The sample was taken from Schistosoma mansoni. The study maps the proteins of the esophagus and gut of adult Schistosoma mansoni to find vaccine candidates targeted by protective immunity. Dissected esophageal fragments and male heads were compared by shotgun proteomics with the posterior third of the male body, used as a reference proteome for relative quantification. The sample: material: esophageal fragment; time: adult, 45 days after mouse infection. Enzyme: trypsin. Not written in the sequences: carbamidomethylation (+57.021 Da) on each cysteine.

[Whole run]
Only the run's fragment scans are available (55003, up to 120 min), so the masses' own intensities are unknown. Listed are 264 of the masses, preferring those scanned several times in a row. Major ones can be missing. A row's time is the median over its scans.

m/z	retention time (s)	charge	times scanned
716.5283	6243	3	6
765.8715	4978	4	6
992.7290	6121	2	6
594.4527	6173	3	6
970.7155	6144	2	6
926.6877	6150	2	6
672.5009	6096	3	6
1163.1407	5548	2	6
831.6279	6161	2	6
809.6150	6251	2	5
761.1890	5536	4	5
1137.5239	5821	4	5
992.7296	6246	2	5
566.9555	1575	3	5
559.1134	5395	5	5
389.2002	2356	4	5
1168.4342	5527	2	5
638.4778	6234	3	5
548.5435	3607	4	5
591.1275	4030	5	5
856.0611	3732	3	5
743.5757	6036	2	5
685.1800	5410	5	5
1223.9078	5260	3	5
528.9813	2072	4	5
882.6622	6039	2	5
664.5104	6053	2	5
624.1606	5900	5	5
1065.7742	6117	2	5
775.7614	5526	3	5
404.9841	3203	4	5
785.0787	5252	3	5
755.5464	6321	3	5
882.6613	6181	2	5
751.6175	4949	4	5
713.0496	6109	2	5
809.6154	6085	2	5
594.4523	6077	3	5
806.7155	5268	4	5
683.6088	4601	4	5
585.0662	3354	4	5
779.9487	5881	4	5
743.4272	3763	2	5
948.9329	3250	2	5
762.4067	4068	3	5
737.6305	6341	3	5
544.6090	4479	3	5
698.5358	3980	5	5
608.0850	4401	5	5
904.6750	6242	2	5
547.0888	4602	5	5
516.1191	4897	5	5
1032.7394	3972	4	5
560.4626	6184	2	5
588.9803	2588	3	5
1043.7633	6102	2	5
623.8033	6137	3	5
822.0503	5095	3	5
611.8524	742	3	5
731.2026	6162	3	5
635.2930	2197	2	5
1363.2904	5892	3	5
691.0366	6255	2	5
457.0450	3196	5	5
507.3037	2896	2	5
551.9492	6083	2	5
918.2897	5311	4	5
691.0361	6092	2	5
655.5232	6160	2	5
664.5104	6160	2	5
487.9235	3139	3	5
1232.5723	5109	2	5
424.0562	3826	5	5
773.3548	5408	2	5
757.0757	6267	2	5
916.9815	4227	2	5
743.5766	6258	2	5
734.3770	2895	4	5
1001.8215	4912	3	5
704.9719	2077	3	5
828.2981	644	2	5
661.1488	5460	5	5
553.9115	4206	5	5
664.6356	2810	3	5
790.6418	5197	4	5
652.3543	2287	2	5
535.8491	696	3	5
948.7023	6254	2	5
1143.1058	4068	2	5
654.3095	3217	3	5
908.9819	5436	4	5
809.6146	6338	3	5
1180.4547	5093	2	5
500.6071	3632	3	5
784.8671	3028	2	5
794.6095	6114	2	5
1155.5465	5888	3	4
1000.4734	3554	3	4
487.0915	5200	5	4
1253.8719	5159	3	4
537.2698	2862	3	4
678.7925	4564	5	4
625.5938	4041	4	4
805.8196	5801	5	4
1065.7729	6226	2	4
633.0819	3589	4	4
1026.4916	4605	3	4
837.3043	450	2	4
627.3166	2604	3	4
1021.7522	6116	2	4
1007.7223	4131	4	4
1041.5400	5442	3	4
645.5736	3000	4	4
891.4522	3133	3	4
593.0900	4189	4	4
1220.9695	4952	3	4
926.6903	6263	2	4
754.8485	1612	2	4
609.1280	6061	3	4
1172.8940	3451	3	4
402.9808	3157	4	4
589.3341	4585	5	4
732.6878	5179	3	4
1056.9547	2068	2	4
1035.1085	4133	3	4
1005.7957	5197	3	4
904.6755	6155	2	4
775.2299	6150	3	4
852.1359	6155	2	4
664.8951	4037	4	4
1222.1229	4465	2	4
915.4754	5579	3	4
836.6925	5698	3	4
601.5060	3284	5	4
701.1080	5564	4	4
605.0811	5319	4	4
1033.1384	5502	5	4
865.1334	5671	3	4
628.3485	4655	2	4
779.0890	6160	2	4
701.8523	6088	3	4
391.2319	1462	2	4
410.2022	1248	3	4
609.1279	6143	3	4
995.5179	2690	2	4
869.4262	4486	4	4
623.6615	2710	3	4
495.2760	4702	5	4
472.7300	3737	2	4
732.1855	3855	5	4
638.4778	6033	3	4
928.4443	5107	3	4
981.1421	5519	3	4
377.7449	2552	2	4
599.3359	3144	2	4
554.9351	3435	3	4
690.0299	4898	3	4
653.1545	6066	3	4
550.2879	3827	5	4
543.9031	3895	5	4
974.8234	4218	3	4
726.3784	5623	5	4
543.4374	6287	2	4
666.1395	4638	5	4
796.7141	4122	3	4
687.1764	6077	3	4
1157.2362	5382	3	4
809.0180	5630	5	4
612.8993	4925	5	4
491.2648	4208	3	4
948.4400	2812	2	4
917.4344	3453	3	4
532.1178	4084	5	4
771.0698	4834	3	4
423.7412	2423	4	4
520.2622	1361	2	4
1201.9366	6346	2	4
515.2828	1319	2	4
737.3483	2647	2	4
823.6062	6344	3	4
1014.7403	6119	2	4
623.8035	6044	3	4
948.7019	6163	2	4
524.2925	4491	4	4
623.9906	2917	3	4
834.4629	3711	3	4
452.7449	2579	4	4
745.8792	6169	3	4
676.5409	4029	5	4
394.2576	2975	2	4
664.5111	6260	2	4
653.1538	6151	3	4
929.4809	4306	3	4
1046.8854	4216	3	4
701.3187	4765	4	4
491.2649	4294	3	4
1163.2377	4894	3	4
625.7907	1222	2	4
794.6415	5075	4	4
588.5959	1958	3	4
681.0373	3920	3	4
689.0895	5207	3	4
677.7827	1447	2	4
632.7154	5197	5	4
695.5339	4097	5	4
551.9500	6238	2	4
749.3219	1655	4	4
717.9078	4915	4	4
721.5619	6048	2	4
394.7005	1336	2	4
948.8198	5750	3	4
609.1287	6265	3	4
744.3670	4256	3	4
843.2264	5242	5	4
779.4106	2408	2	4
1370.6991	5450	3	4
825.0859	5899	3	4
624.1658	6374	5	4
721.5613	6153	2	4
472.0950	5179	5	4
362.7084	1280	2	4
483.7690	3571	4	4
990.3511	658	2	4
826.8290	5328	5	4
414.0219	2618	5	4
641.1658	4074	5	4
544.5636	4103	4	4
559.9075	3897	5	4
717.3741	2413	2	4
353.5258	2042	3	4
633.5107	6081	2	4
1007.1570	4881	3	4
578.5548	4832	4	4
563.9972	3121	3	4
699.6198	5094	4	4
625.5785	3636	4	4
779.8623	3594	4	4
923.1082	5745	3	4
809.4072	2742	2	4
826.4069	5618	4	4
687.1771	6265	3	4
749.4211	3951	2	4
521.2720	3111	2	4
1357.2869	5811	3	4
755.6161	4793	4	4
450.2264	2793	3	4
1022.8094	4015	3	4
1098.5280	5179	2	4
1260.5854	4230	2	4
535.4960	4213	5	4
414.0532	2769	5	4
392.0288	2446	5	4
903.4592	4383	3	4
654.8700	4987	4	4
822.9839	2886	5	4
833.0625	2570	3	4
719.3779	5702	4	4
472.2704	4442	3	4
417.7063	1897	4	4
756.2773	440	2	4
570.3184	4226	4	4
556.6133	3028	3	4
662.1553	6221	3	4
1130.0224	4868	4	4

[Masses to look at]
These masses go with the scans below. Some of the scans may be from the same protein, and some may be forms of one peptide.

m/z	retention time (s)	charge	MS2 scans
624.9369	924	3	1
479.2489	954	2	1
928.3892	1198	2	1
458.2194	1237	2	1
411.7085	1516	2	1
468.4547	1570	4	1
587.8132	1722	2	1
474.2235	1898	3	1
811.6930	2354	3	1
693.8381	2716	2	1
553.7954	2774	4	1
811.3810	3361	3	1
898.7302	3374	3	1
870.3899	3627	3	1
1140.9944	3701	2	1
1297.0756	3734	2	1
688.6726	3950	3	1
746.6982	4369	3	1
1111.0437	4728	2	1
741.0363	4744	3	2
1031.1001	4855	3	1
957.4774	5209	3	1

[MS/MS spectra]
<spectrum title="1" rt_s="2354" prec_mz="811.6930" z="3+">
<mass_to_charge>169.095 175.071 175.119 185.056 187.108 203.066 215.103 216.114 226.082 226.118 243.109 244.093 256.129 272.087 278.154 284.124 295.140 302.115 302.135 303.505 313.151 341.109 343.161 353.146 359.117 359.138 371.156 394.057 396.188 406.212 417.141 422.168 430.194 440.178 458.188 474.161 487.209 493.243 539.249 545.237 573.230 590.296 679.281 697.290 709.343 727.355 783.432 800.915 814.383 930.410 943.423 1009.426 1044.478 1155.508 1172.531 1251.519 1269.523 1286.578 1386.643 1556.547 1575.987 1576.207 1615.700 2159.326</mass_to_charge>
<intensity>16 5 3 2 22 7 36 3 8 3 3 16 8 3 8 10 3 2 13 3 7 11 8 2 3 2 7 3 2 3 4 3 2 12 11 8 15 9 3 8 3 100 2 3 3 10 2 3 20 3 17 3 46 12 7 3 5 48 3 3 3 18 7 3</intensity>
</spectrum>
Best candidate: VDSSSVGWDDVNQTESHPSQMK
Confidence: very high, 99%
Lower-ranked matches: none in contention
Labelled peaks:
- internal SS, 175.07
- internal DS-H2O, 185.06
- a2, 187.11
- internal DS, 203.07
- b2, 215.10
- internal NQ, 243.11
- y2, 278.15
- b3-H2O, 284.12
- internal PSQ-H2O, 295.14
- internal WD, 302.12
- b3, 302.14
- internal PSQ, 313.15
- b4-H2O, 371.16
- y3, 406.21
- internal WDD, 417.14
- b5-H2O, 458.19
- internal GWDD, 474.16
- y4, 493.24
- y5, 590.30
- y6-H2O, 709.34
- y6, 727.36
- y7, 814.38
- y8, 943.42
- y9, 1044.48
- y10-NH3, 1155.51
- y10, 1172.53
- y11, 1286.58
- y14, 1615.70

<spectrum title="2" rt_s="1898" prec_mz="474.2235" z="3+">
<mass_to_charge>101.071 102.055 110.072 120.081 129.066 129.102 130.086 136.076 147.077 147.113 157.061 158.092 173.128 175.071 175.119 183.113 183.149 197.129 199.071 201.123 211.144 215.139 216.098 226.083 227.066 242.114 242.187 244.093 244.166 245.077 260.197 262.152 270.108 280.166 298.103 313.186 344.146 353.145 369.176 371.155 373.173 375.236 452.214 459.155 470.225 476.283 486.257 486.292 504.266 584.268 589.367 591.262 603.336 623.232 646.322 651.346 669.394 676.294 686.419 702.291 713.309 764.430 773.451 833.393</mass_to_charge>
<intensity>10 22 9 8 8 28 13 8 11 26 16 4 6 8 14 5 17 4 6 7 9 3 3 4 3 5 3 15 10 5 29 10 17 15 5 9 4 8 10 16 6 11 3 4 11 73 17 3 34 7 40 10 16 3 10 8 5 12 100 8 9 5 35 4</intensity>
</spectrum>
Best candidate: unknown
Seems to contain ions of: SSSPLTISR, 2+, precursor 474.26. Ions: b2 175.07, y1 175.12, y2 262.15, y3 375.24, y4 476.28, y5 589.37, y6 686.42, y7 773.45

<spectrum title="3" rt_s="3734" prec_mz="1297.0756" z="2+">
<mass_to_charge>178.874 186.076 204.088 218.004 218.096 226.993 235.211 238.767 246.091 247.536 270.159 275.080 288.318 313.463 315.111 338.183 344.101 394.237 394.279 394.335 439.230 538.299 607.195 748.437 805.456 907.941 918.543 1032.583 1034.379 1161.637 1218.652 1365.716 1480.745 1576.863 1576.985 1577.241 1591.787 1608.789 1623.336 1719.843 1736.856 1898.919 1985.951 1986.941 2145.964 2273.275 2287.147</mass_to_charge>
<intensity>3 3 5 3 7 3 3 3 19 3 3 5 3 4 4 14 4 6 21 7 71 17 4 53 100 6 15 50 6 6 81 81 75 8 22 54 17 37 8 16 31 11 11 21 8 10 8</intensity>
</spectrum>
Best candidate: NMSNCSYQQDFGENLGPLVTYR
Confidence: very high, 99%
Lower-ranked matches: none in contention
Labelled peaks:
- a2, 218.10
- b2, 246.09
- internal NC, 275.08
- b3-H2O, 315.11
- y2, 338.18
- y3, 439.23
- y4, 538.30
- b5, 607.20
- y6, 748.44
- y7, 805.46
- y8, 918.54
- y9, 1032.58
- y10, 1161.64
- y11, 1218.65
- y12, 1365.72
- y13, 1480.75
- y14-NH3, 1591.79
- y14, 1608.79
- y15-NH3, 1719.84
- y15, 1736.86
- y17, 1986.94

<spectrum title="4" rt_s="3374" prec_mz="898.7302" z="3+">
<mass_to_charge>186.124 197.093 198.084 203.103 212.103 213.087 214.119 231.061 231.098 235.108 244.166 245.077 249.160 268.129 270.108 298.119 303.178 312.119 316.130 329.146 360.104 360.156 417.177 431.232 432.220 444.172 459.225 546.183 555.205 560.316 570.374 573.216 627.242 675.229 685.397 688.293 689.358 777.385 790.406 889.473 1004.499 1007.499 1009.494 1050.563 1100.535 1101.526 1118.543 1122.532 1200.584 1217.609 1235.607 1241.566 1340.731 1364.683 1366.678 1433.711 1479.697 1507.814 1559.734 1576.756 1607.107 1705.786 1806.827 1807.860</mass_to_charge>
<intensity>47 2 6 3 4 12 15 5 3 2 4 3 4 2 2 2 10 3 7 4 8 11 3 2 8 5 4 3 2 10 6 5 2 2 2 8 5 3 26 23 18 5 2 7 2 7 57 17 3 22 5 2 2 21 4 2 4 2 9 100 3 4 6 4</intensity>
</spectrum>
Best candidate: NVDDEWETEPDFVNDVTEKEQR
Confidence: very high, 99%
Lower-ranked matches: none in contention
Labelled peaks:
- a2, 186.12
- b2-NH3, 197.09
- internal ET-CO, 203.10
- internal PD, 213.09
- b2, 214.12
- internal DD, 231.06
- internal ET, 231.10
- internal DE, 245.08
- internal EW-H2O, 298.12
- y2, 303.18
- b3-NH3, 312.12
- internal EW, 316.13
- b3, 329.15
- internal DDE, 360.10
- internal PDF, 360.16
- internal WET, 417.18
- y3, 432.22
- b4, 444.17
- internal PDFV, 459.23
- internal DDEW, 546.18
- b5-H2O, 555.21
- y4, 560.32
- b5, 573.22
- internal PDFVND, 688.29
- y5, 689.36
- y6, 790.41
- y7, 889.47
- y8, 1004.50
- y9-H2O, 1100.54
- y9-NH3, 1101.53
- y9, 1118.54
- y10-NH3, 1200.58
- y10, 1217.61
- y11, 1364.68
- y12, 1479.70
- y13-NH3, 1559.73
- y13, 1576.76
- y14, 1705.79
Probably mixed in: TDLAVTHEAASYNPNHITAQQYFSPNINTQIHLDDIGRPK, 5+, precursor 898.85. Ions: y2 244.17, y5 570.37, y6 685.40, b10 1009.49, y9 1050.56

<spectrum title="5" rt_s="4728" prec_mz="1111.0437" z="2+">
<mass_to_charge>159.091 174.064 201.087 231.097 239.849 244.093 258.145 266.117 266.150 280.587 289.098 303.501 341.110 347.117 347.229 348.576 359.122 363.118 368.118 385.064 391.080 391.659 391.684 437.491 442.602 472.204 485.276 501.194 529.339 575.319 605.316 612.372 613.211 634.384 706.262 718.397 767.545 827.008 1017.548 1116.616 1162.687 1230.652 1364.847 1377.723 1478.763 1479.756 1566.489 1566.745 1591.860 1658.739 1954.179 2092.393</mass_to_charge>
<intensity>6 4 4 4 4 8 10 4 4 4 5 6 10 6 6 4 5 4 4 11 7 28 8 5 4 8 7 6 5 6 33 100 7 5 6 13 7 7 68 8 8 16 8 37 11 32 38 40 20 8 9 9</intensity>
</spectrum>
Best candidate: AAENDELTFNVGEIITEVEK
Confidence: high, 90%
Lower-ranked matches: none in contention
Labelled peaks:
- y2-H2O, 258.15
- internal END-H2O, 341.11
- internal END, 359.12
- internal NDEL, 472.20
- b5, 501.19
- y5, 605.32
- b6-NH3, 613.21
- y6, 718.40
- y9, 1017.55
- y10, 1116.62
- y11, 1230.65
- y12, 1377.72
- y13, 1478.76
- y14, 1591.86

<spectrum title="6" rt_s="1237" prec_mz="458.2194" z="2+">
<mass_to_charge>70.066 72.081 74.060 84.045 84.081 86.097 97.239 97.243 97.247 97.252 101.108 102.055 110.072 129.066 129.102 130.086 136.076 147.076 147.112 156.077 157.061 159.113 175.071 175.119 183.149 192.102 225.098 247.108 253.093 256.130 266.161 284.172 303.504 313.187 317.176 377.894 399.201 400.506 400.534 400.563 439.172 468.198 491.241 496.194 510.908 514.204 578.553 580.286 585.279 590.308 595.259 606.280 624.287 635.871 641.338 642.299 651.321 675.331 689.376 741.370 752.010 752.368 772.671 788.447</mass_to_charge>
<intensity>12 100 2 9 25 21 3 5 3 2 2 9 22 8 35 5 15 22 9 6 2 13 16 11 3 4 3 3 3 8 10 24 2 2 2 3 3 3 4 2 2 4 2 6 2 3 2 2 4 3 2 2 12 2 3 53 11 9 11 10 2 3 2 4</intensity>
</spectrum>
Best candidate: SSVGWDHK
Confidence: very high, 99%
Lower-ranked matches: none in contention
Labelled peaks:
- immonium V, 72.08
- immonium K-NH3, 84.08
- immonium K, 101.11
- immonium H, 110.07
- y1-H2O, 129.10
- y1-NH3, 130.09
- a2, 147.08
- y1, 147.11
- b2-H2O, 157.06
- b2, 175.07
- internal DH-CO, 225.10
- internal DH, 253.09
- b3-H2O, 256.13
- y2-H2O, 266.16
- y2, 284.17
- y3, 399.20
- internal WDH, 439.17
- internal GWDH, 496.19
- y4, 585.28
- y5-H2O, 624.29
- y5, 642.30
- y6, 741.37

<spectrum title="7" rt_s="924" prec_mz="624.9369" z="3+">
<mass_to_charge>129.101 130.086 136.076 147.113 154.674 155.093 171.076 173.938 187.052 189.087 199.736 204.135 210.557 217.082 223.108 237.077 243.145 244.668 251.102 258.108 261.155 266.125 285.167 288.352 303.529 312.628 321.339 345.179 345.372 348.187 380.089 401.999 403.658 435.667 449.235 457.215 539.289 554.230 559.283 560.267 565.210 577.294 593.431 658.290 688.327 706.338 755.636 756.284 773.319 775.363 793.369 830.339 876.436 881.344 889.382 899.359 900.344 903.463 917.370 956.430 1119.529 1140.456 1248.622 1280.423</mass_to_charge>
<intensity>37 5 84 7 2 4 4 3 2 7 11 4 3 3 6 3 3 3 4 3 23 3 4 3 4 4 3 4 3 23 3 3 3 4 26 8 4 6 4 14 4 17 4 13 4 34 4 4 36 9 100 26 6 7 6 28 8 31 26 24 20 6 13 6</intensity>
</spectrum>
Best candidate: QRGDNSDGSYSEQTSGGK
Confidence: very high, 98%
Lower-ranked matches: none in contention
Labelled peaks:
- y1-H2O, 129.10
- y1-NH3, 130.09
- immonium Y, 136.08
- y1, 147.11
- internal TS-H2O, 171.08
- internal TS, 189.09
- y2, 204.14
- internal SE, 217.08
- internal SY-CO, 223.11
- y3-H2O, 243.15
- internal SY, 251.10
- internal EQ, 258.11
- y3, 261.16
- b2, 285.17
- y4, 348.19
- y5, 449.24
- b4, 457.22
- b5-NH3, 554.23
- y6-H2O, 559.28
- y6-NH3, 560.27
- y6, 577.29
- b6, 658.29
- y7-H2O, 688.33
- y7, 706.34
- b7-NH3, 756.28
- b7, 773.32
- y8-H2O, 775.36
- y8, 793.37
- b8, 830.34
- a9, 889.38
- b9-H2O, 899.36
- b9-NH3, 900.34
- b9, 917.37
- y9, 956.43

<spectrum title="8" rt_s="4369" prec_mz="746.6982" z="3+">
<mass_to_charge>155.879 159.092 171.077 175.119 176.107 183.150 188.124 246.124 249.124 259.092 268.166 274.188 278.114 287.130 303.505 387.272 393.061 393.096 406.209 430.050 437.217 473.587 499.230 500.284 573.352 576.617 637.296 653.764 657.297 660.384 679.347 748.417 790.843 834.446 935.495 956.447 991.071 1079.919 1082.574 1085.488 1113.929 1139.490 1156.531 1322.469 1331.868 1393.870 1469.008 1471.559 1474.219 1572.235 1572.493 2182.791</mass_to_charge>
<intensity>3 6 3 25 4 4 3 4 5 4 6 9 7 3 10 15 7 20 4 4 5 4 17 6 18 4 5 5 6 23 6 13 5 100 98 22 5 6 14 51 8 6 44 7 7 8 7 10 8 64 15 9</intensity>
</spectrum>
Best candidate: NYELHGLEEAFTSSSWLVR
Confidence: very high, 99%
Lower-ranked matches: none in contention
Labelled peaks:
- immonium W, 159.09
- y1, 175.12
- internal FT, 249.12
- internal EE, 259.09
- y2, 274.19
- b2, 278.11
- y3, 387.27
- internal ELHG, 437.22
- y4, 573.35
- b5, 657.30
- y5, 660.38
- y7, 834.45
- y8, 935.50
- b8, 956.45
- y9, 1082.57
- b9, 1085.49
- b10, 1156.53

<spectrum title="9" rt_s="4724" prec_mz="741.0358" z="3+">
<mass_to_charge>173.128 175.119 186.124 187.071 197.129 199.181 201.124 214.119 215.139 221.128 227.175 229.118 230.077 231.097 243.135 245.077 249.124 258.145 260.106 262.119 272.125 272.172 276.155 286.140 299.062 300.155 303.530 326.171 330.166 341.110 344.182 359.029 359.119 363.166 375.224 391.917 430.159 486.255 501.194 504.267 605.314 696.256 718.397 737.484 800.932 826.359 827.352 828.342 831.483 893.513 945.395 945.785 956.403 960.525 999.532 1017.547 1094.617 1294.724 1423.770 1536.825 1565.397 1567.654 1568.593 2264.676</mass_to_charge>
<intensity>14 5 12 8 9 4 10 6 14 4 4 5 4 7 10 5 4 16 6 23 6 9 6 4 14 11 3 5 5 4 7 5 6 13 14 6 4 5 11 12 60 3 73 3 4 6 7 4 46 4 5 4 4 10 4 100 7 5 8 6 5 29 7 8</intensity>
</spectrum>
Same neutral mass as scan 5, in a different charge state and at about the same time. Recurring here: that scan's b5, y5, y6 and y9.
Best candidate: AAENDELTFNVGEIITEVEK
Confidence: very high, 99%
Lower-ranked matches: none in contention
Labelled peaks:
- internal NV-CO, 186.12
- internal GE, 187.07
- internal LT-H2O, 197.13
- internal II-CO, 199.18
- internal EV-CO, 201.12
- internal NV, 214.12
- internal LT, 215.14
- internal TF-CO, 221.13
- internal II, 227.18
- internal EV, 229.12
- internal ND, 230.08
- internal TE, 231.10
- internal EL, 243.14
- internal DE, 245.08
- internal TF, 249.12
- y2-H2O, 258.15
- internal FN, 262.12
- b3, 272.13
- y2, 276.16
- internal VGE, 286.14
- internal GEI, 300.16
- internal ELT-H2O, 326.17
- internal TEV, 330.17
- internal END-H2O, 341.11
- internal ELT, 344.18
- internal END, 359.12
- internal TFN, 363.17
- y3, 375.22
- internal AEND, 430.16
- y4-H2O, 486.26
- b5, 501.19
- y4, 504.27
- y5, 605.31
- y6, 718.40
- b8-H2O, 826.36
- y7, 831.48
- y8, 960.53
- y9-H2O, 999.53
- y9, 1017.55

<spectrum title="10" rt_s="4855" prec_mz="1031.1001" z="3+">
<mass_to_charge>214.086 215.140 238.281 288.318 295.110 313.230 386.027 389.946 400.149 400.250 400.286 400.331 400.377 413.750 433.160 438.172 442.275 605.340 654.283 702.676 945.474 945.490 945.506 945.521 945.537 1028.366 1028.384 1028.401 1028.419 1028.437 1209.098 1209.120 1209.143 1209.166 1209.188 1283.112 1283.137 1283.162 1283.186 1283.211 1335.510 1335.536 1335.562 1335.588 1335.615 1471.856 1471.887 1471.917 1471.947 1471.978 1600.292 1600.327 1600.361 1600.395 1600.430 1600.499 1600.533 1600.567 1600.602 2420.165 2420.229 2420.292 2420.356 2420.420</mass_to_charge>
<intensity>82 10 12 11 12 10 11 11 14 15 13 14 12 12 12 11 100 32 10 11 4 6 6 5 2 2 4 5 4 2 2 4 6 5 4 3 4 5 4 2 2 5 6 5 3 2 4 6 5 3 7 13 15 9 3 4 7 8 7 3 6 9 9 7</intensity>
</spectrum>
Best candidate: FM[+15.9949]TDNGFYQFHDWFDDM[+15.9949]AWYPLGR
Confidence: low, 50%
Lower-ranked matches: another sequence or form [low, 50%]
Labelled peaks:
- b2, 295.11
- y4, 442.28
- y5, 605.34
- y8-CH4SO, 945.49

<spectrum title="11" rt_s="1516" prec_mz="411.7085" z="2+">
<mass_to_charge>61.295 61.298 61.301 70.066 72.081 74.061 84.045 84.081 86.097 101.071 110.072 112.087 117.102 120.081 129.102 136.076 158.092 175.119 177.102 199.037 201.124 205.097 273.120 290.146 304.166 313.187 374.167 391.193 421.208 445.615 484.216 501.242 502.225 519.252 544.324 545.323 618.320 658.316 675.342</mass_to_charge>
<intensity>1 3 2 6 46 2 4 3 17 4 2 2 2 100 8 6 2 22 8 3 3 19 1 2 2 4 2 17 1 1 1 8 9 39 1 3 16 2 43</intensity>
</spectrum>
Best candidate: FGVQTDR
Confidence: very high, 99%
Lower-ranked matches: none in contention
Labelled peaks:
- immonium V, 72.08
- immonium T, 74.06
- immonium Q-NH3, 84.05
- immonium Q, 101.07
- immonium R-NH3, 112.09
- immonium F, 120.08
- y1-NH3, 158.09
- y1, 175.12
- a2, 177.10
- b2, 205.10
- y2-NH3, 273.12
- y2, 290.15
- b3, 304.17
- y3-NH3, 374.17
- y3, 391.19
- y4-H2O, 501.24
- y4-NH3, 502.23
- y4, 519.25
- y5, 618.32
- y6-NH3, 658.32
- y6, 675.34

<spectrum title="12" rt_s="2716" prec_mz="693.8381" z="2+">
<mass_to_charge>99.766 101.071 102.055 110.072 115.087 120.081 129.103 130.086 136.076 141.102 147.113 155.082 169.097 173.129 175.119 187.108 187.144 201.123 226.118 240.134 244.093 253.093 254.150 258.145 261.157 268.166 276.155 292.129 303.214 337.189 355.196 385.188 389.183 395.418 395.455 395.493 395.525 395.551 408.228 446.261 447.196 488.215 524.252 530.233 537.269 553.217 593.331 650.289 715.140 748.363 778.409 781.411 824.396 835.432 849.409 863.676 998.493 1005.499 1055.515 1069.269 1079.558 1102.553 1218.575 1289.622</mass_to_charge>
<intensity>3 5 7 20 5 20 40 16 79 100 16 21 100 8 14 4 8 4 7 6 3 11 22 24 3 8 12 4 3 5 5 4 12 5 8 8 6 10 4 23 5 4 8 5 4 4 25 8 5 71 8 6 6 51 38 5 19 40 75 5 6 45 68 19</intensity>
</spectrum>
Best candidate: PAYGYGGQFGIEK
Confidence: very high, 99%
Lower-ranked matches: none in contention
Labelled peaks:
- immonium Q, 101.07
- immonium E, 102.06
- immonium F, 120.08
- y1-H2O, 129.10
- y1-NH3, 130.09
- immonium Y, 136.08
- a2, 141.10
- y1, 147.11
- b2, 169.10
- y2-H2O, 258.15
- y2, 276.16
- internal AYG, 292.13
- b4, 389.18
- y4, 446.26
- y5, 593.33
- y7, 778.41
- y8, 835.43
- y9, 998.49
- y10, 1055.52
- y11, 1218.58
- y12, 1289.62

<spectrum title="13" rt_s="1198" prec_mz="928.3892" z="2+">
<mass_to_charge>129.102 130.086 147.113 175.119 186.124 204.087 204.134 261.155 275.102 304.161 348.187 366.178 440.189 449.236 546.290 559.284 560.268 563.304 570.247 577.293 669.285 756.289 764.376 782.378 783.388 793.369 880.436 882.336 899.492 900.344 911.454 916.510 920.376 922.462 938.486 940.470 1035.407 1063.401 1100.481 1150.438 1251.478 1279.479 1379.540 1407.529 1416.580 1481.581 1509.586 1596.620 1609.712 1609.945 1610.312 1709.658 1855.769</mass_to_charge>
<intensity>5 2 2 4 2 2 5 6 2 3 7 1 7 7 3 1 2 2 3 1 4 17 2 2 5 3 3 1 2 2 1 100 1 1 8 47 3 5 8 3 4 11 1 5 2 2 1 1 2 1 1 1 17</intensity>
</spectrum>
Against scan 7, the neutral mass is about 17.03 Da lighter. Shared peaks include scan 7's y1, y2, y3, y4, y5, y6 and y8. Shifted by that mass: scan 7's b4 to 440.19, b7 to 756.29, b9 to 900.34.
Best candidate: [-17.0265]-QRGDNSDGSYSEQTSGGK
Confidence: very high, 99%
Lower-ranked matches: none in contention
Labelled peaks:
- y1-H2O, 129.10
- y1-NH3, 130.09
- y1, 147.11
- y2-H2O, 186.12
- y2, 204.13
- y3, 261.16
- y4, 348.19
- b4, 440.19
- y5, 449.24
- y6-H2O, 559.28
- y6-NH3, 560.27
- y6, 577.29
- b7, 756.29
- y8, 793.37
- b9-H2O, 882.34
- b9, 900.34
- a10, 1035.41
- b10, 1063.40
- y11, 1100.48
- b11, 1150.44
- a12, 1251.48
- b12, 1279.48
- a13, 1379.54
- b13, 1407.53
- y14, 1416.58
- b17, 1709.66
- prec, 1855.77

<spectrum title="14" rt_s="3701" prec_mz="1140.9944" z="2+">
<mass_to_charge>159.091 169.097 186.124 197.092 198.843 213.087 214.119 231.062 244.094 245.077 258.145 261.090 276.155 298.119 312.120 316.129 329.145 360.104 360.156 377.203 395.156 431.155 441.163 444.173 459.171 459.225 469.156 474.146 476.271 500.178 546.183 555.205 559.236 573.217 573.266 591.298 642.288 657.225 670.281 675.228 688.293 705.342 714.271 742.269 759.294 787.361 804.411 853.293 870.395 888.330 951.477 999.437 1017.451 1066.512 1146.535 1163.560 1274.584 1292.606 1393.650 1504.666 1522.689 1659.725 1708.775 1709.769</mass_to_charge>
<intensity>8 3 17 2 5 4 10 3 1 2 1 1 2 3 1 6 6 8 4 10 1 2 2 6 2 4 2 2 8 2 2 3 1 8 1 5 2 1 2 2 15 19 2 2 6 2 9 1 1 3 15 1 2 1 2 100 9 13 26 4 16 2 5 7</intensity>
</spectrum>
Relative to scan 4, this peptide measures about 413.19 Da lighter. The peaks in common include that scan's b2, b3, b4 and b5. Moved by the same mass: that scan's y5 to 276.16 (y2 here), y6 to 377.20 (y3 here), y7 to 476.27 (y4 here), y8 to 591.30 (y5 here), y9 to 705.34 (y6 here).
Best candidate: NVDDEWETEPDFVNDVTEK
Confidence: very high, 99%
Lower-ranked matches: none in contention
Labelled peaks:
- immonium W, 159.09
- a2, 186.12
- b2-NH3, 197.09
- internal PD, 213.09
- b2, 214.12
- internal DD, 231.06
- internal DE, 245.08
- y2-H2O, 258.15
- y2, 276.16
- internal EW-H2O, 298.12
- b3-NH3, 312.12
- internal EW, 316.13
- b3, 329.15
- internal DDE, 360.10
- internal PDF, 360.16
- y3, 377.20
- internal DEW, 431.16
- b4, 444.17
- internal VDDE, 459.17
- internal PDFV, 459.23
- y4, 476.27
- internal DDEW, 546.18
- b5-H2O, 555.21
- b5, 573.22
- internal PDFVN, 573.27
- y5, 591.30
- internal PDFVND, 688.29
- y6, 705.34
- b6-NH3, 742.27
- b6, 759.29
- y7, 804.41
- b7, 888.33
- y8, 951.48
- y9, 1066.51
- y10-NH3, 1146.54
- y10, 1163.56
- y11-H2O, 1274.58
- y11, 1292.61
- y12, 1393.65
- y13, 1522.69
- y14, 1708.78
- y14 iso1, 1709.77

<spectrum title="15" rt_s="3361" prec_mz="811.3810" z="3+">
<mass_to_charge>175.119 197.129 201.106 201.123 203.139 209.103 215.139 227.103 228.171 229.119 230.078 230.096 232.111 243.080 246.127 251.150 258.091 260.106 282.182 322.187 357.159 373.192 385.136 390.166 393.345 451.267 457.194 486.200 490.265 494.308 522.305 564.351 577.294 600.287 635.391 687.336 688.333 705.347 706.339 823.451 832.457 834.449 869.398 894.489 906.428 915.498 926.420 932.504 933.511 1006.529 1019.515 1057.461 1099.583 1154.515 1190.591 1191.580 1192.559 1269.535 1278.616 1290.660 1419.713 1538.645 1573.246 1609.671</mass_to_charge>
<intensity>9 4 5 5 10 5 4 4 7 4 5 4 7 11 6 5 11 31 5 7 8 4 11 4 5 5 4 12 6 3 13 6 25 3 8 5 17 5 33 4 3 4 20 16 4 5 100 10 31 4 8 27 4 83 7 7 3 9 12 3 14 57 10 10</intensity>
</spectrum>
Best candidate: VCISILHAPGDDPMGYESSVER
Confidence: very high, 99%
Lower-ranked matches: none in contention
Labelled peaks:
- y1, 175.12
- internal IS, 201.12
- internal HA, 209.10
- internal VE, 229.12
- a2, 232.11
- internal LH, 251.15
- b2, 260.11
- internal LHA, 322.19
- b3, 373.19
- internal PGDD, 385.14
- internal SILH, 451.27
- y4, 490.27
- y5, 577.29
- b13++, 688.33
- y6, 706.34
- b7, 823.45
- y7, 869.40
- b8, 894.49
- y8, 926.42
- y9, 1057.46
- y10, 1154.52
- y11, 1269.54
- b12, 1278.62
- y14, 1538.65
- y15, 1609.67

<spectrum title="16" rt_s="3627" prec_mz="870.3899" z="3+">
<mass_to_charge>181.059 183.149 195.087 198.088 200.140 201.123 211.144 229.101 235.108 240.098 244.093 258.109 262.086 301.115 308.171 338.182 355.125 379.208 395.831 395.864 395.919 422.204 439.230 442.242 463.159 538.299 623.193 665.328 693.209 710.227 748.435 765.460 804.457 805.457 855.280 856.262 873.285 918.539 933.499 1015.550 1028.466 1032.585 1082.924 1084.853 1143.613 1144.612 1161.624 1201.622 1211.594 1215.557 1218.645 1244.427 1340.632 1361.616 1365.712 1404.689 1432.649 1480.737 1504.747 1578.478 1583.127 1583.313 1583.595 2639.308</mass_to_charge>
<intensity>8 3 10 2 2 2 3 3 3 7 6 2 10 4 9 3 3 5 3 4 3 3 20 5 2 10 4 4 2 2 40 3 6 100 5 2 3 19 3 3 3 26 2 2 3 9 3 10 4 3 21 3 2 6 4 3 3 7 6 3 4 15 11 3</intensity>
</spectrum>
Compared with scan 3, the neutral mass is about 16.01 Da heavier. The peaks in common include that scan's y6, y7, y8, y9, y10, y11, y12 and y13. Shifted by that mass: scan 3's b5 to 623.19.
Best candidate: NM[+15.9949]SNCSYQQDFGENLGPLVTYR
Confidence: high, 90%
Lower-ranked matches: none in contention
Labelled peaks:
- internal PL-CO, 183.15
- b2-CH4SO, 198.09
- internal VT, 201.12
- internal PL, 211.14
- internal QD, 244.09
- b2, 262.09
- internal GEN, 301.12
- y2, 338.18
- y3-NH3, 422.20
- y3, 439.23
- b4, 463.16
- y4, 538.30
- b5, 623.19
- b6, 710.23
- y6, 748.44
- y7, 805.46
- b7-H2O, 855.28
- b7-NH3, 856.26
- b7, 873.29
- y8, 918.54
- y9-NH3, 1015.55
- y9, 1032.59
- y10-H2O, 1143.61
- y10-NH3, 1144.61
- y10, 1161.62
- y11-NH3, 1201.62
- y11, 1218.65
- b10, 1244.43
- y12, 1365.71
- y13, 1480.74

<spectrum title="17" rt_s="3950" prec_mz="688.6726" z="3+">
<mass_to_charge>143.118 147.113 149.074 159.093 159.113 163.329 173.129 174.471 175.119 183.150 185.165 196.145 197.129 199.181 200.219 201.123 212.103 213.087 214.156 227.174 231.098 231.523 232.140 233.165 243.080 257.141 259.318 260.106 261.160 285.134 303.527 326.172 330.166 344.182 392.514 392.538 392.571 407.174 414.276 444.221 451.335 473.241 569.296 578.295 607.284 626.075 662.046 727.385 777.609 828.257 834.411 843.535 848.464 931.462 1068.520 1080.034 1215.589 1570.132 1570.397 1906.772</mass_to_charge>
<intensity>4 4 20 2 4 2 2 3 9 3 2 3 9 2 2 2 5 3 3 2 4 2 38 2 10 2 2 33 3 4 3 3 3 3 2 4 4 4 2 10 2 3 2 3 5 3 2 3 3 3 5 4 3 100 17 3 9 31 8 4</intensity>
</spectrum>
Best candidate: MQFLTEVFHPNIYPDGR
Confidence: very high, 99%
Lower-ranked matches: none in contention
Labelled peaks:
- y1, 175.12
- internal PN, 212.10
- internal PD, 213.09
- internal TE, 231.10
- y2, 232.14
- internal FL-CO, 233.17
- b2-NH3, 243.08
- internal FH-CO, 257.14
- b2, 260.11
- internal FL, 261.16
- internal FH, 285.13
- internal LTE-H2O, 326.17
- internal TEV, 330.17
- internal LTE, 344.18
- b3, 407.17
- y4, 444.22
- y5, 607.28
- y7, 834.41
- y8, 931.46
- y9, 1068.52
- y10, 1215.59

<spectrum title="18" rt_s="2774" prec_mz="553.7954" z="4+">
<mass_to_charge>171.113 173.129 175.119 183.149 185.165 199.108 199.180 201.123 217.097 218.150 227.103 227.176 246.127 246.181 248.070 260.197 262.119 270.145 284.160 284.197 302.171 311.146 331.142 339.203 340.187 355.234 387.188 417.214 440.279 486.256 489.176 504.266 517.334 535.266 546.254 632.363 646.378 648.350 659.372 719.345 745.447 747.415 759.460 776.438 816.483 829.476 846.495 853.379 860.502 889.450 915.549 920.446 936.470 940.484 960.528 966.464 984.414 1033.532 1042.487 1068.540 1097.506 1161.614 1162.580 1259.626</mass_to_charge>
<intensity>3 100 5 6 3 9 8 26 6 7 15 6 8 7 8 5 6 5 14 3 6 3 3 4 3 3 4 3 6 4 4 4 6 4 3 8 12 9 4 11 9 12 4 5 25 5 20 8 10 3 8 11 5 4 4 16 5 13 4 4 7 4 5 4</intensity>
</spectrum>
Best candidate: TVIGSGHQASIDMVALKEEVK
Confidence: high, 90%
Lower-ranked matches: none in contention
Labelled peaks:
- internal IG, 171.11
- a2, 173.13
- b2, 201.12
- y2, 246.18
- internal VAL, 284.20
- internal KEE, 387.19
- b9-H2O++, 417.21
- y4-H2O, 486.26
- y4, 504.27
- y5, 632.36
- y6, 745.45
- y7, 816.48
- y8, 915.55
- b20++, 1033.53
- y10, 1161.61

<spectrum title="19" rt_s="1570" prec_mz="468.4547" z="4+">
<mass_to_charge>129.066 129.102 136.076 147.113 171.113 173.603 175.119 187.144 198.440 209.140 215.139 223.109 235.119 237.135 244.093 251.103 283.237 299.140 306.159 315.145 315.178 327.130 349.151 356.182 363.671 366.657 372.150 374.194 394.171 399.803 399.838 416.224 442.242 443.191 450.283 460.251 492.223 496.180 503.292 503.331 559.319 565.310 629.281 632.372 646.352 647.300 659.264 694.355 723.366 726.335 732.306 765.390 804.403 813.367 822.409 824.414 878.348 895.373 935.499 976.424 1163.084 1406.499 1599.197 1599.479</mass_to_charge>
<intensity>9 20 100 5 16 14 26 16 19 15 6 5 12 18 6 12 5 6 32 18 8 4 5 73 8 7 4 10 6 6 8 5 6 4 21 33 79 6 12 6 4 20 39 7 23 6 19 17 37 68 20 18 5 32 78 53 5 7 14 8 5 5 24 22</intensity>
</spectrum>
Best candidate: HVHENDYYSPHGEMR
Confidence: very high, 99%
Lower-ranked matches: none in contention
Labelled peaks:
- immonium Y, 136.08
- y1, 175.12
- a2, 209.14
- internal YS-CO, 223.11
- internal PH, 235.12
- b2, 237.14
- internal EN, 244.09
- internal YS, 251.10
- y2, 306.16
- y5++, 315.15
- b3-H2O, 356.18
- y6++, 363.67
- b6++, 366.66
- b3, 374.19
- y4, 492.22
- internal HEND, 496.18
- y5, 629.28
- y6, 726.34
- b6, 732.31
- y7, 813.37
- b7-NH3, 878.35
- b7, 895.37
- y8, 976.42

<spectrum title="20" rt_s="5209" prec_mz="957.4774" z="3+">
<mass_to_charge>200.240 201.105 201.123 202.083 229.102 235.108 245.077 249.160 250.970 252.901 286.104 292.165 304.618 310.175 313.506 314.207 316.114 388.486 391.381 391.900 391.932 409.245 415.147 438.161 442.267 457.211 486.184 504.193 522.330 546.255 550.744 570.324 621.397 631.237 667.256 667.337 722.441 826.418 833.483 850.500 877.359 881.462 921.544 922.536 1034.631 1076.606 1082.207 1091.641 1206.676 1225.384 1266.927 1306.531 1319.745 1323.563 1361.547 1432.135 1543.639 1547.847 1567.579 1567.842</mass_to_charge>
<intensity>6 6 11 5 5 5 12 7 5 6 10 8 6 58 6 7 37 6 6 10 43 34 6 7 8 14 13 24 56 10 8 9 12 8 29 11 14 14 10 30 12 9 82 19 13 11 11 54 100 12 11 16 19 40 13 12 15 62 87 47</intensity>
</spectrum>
Best candidate: STDEAYIDLSNNPMIDGLAQTVLVYK
Confidence: very high, 99%
Lower-ranked matches: none in contention
Labelled peaks:
- internal PM-CO, 201.11
- internal LS, 201.12
- internal SN, 202.08
- internal PM, 229.10
- internal AY, 235.11
- internal DE, 245.08
- b3-H2O, 286.10
- y2-H2O, 292.17
- y2, 310.18
- internal TVL, 314.21
- internal DEA, 316.11
- y3, 409.25
- b4-H2O, 415.15
- internal QTVL, 442.27
- internal PMID, 457.21
- b5-H2O, 486.18
- b5, 504.19
- y4, 522.33
- y5, 621.40
- b6, 667.26
- y6, 722.44
- y7-NH3, 833.48
- y7, 850.50
- b8-H2O, 877.36
- y8, 921.54
- y9, 1034.63
- y10, 1091.64
- y11, 1206.68
- b12-NH3, 1306.53
- y12, 1319.75
- b12, 1323.56
- y14, 1547.85

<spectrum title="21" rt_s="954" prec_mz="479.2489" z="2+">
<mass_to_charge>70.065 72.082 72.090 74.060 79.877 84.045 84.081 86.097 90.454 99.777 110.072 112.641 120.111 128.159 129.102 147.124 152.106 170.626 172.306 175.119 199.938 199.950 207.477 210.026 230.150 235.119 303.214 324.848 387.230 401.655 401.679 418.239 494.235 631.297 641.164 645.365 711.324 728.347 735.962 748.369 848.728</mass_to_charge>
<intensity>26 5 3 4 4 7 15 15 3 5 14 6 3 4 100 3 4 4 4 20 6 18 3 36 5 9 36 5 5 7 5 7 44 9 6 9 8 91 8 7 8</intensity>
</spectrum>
Best candidate: TKPHGFDR
Confidence: high, 95%
Lower-ranked matches: none in contention
Labelled peaks:
- immonium P, 70.07
- a1, 74.06
- immonium K-NH3, 84.08
- immonium H, 110.07
- y1, 175.12
- b2, 230.15
- y4, 494.24
- y5, 631.30
- y6-NH3, 711.32
- y6, 728.35

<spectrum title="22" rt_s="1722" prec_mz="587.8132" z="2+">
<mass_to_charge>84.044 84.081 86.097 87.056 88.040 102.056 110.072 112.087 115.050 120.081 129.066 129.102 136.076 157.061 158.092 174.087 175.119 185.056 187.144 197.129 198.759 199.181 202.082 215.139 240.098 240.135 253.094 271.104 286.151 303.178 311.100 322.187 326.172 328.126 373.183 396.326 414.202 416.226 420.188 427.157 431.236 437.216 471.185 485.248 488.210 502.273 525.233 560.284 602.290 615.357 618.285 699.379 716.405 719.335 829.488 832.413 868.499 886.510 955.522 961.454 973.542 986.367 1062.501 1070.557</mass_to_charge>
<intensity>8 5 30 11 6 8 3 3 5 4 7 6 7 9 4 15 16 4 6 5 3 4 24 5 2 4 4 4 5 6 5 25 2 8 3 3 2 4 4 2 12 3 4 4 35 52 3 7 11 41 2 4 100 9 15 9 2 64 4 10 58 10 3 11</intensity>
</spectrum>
Best candidate: NSSGLTIAQQR
Confidence: very high, 99%
Lower-ranked matches: none in contention
Labelled peaks:
- immonium Q-NH3, 84.04
- immonium L/I, 86.10
- a1, 87.06
- immonium R-NH3, 112.09
- y1-NH3, 158.09
- a2, 174.09
- y1, 175.12
- b2-NH3, 185.06
- b2, 202.08
- b3-H2O, 271.10
- y2-NH3, 286.15
- y2, 303.18
- b4-H2O, 328.13
- y3, 431.24
- y4-NH3, 485.25
- y4, 502.27
- y5, 615.36
- y6-NH3, 699.38
- y6, 716.41
- y7, 829.49
- y8-H2O, 868.50
- y8, 886.51
- y9, 973.54
Probably mixed in: ITELTDEQAR, 2+, precursor 588.30. Ions: b2 215.14, y5 618.29, y6 719.34, y7 832.41, y8 961.45, y9 1062.50

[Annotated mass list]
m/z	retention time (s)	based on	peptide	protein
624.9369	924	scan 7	QRGDNSDGSYSEQTSGGK	Uncharacterized protein (A0A5K4EXR0)
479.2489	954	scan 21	TKPHGFDR	Dolichyl-diphosphooligosaccharide--protein glycosyltransferase subunit STT3A (A0A5K4F9E4)
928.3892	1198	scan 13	[-17.0265]-QRGDNSDGSYSEQTSGGK	Uncharacterized protein (A0A5K4EXR0)
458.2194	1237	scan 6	SSVGWDHK	Putative cortactin (A0A3Q0KVC0)
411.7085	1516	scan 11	FGVQTDR	Putative cortactin (A0A3Q0KVC0)
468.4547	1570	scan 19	HVHENDYYSPHGEMR	Dolichyl-diphosphooligosaccharide--protein glycosyltransferase subunit STT3A (A0A5K4F9E4)
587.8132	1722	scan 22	NSSGLTIAQQR	Putative cortactin (A0A3Q0KVC0)
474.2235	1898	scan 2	unknown	-
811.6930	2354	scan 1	VDSSSVGWDDVNQTESHPSQMK	Putative cortactin (A0A3Q0KVC0)
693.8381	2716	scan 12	PAYGYGGQFGIEK	Putative cortactin (A0A3Q0KVC0)
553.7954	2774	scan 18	TVIGSGHQASIDMVALKEEVK	Putative cortactin (A0A3Q0KVC0)
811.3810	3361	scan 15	VCISILHAPGDDPMGYESSVER	Ubiquitin-conjugating enzyme E2 G2 (G4LWV8)
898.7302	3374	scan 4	NVDDEWETEPDFVNDVTEKEQR	Putative cortactin (A0A3Q0KVC0)
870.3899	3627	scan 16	NM[+15.9949]SNCSYQQDFGENLGPLVTYR	Uncharacterized protein (A0A5K4EXR0)
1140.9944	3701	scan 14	NVDDEWETEPDFVNDVTEK	Putative cortactin (A0A3Q0KVC0)
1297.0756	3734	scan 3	NMSNCSYQQDFGENLGPLVTYR	Uncharacterized protein (A0A5K4EXR0)
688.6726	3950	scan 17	MQFLTEVFHPNIYPDGR	Ubiquitin-conjugating enzyme E2 G2 (G4LWV8)
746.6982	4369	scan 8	NYELHGLEEAFTSSSWLVR	Dolichyl-diphosphooligosaccharide--protein glycosyltransferase subunit STT3A (A0A5K4F9E4)
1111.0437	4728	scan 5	AAENDELTFNVGEIITEVEK	Putative cortactin (A0A3Q0KVC0)
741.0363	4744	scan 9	AAENDELTFNVGEIITEVEK	Putative cortactin (A0A3Q0KVC0)
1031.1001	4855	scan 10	FM[+15.9949]TDNGFYQFHDWFDDM[+15.9949]AWYPLGR (only a guess)	Dolichyl-diphosphooligosaccharide--protein glycosyltransferase subunit STT3A (A0A5K4F9E4), if the peptide is right
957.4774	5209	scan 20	STDEAYIDLSNNPMIDGLAQTVLVYK	Uncharacterized protein (A0A5K4EXR0)

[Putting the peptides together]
- Scans 1, 4, 5, 6, 9, 11, 12, 14, 18 and 22: 9 peptides of Putative cortactin (A0A3Q0KVC0). These scans cover residues 6-27, 32-52, 66-78, 121-128, 148-154, 192-213, 241-251 and 414-433 of its 458 residues.
- Scans 3, 7, 13, 16 and 20: 3 peptides of Uncharacterized protein (A0A5K4EXR0). These scans cover residues 25-50 and 58-97 of its 110 residues.
- Scans 8, 19 and 21: 3 peptides of Dolichyl-diphosphooligosaccharide--protein glycosyltransferase subunit STT3A (A0A5K4F9E4). These scans cover residues 633-647, 677-684 and 694-712 of its 725 residues. Scan 10 may belong here too.
- Scans 15 and 17: 2 peptides of Ubiquitin-conjugating enzyme E2 G2 (G4LWV8). These scans cover residues 71-109 of its 168 residues.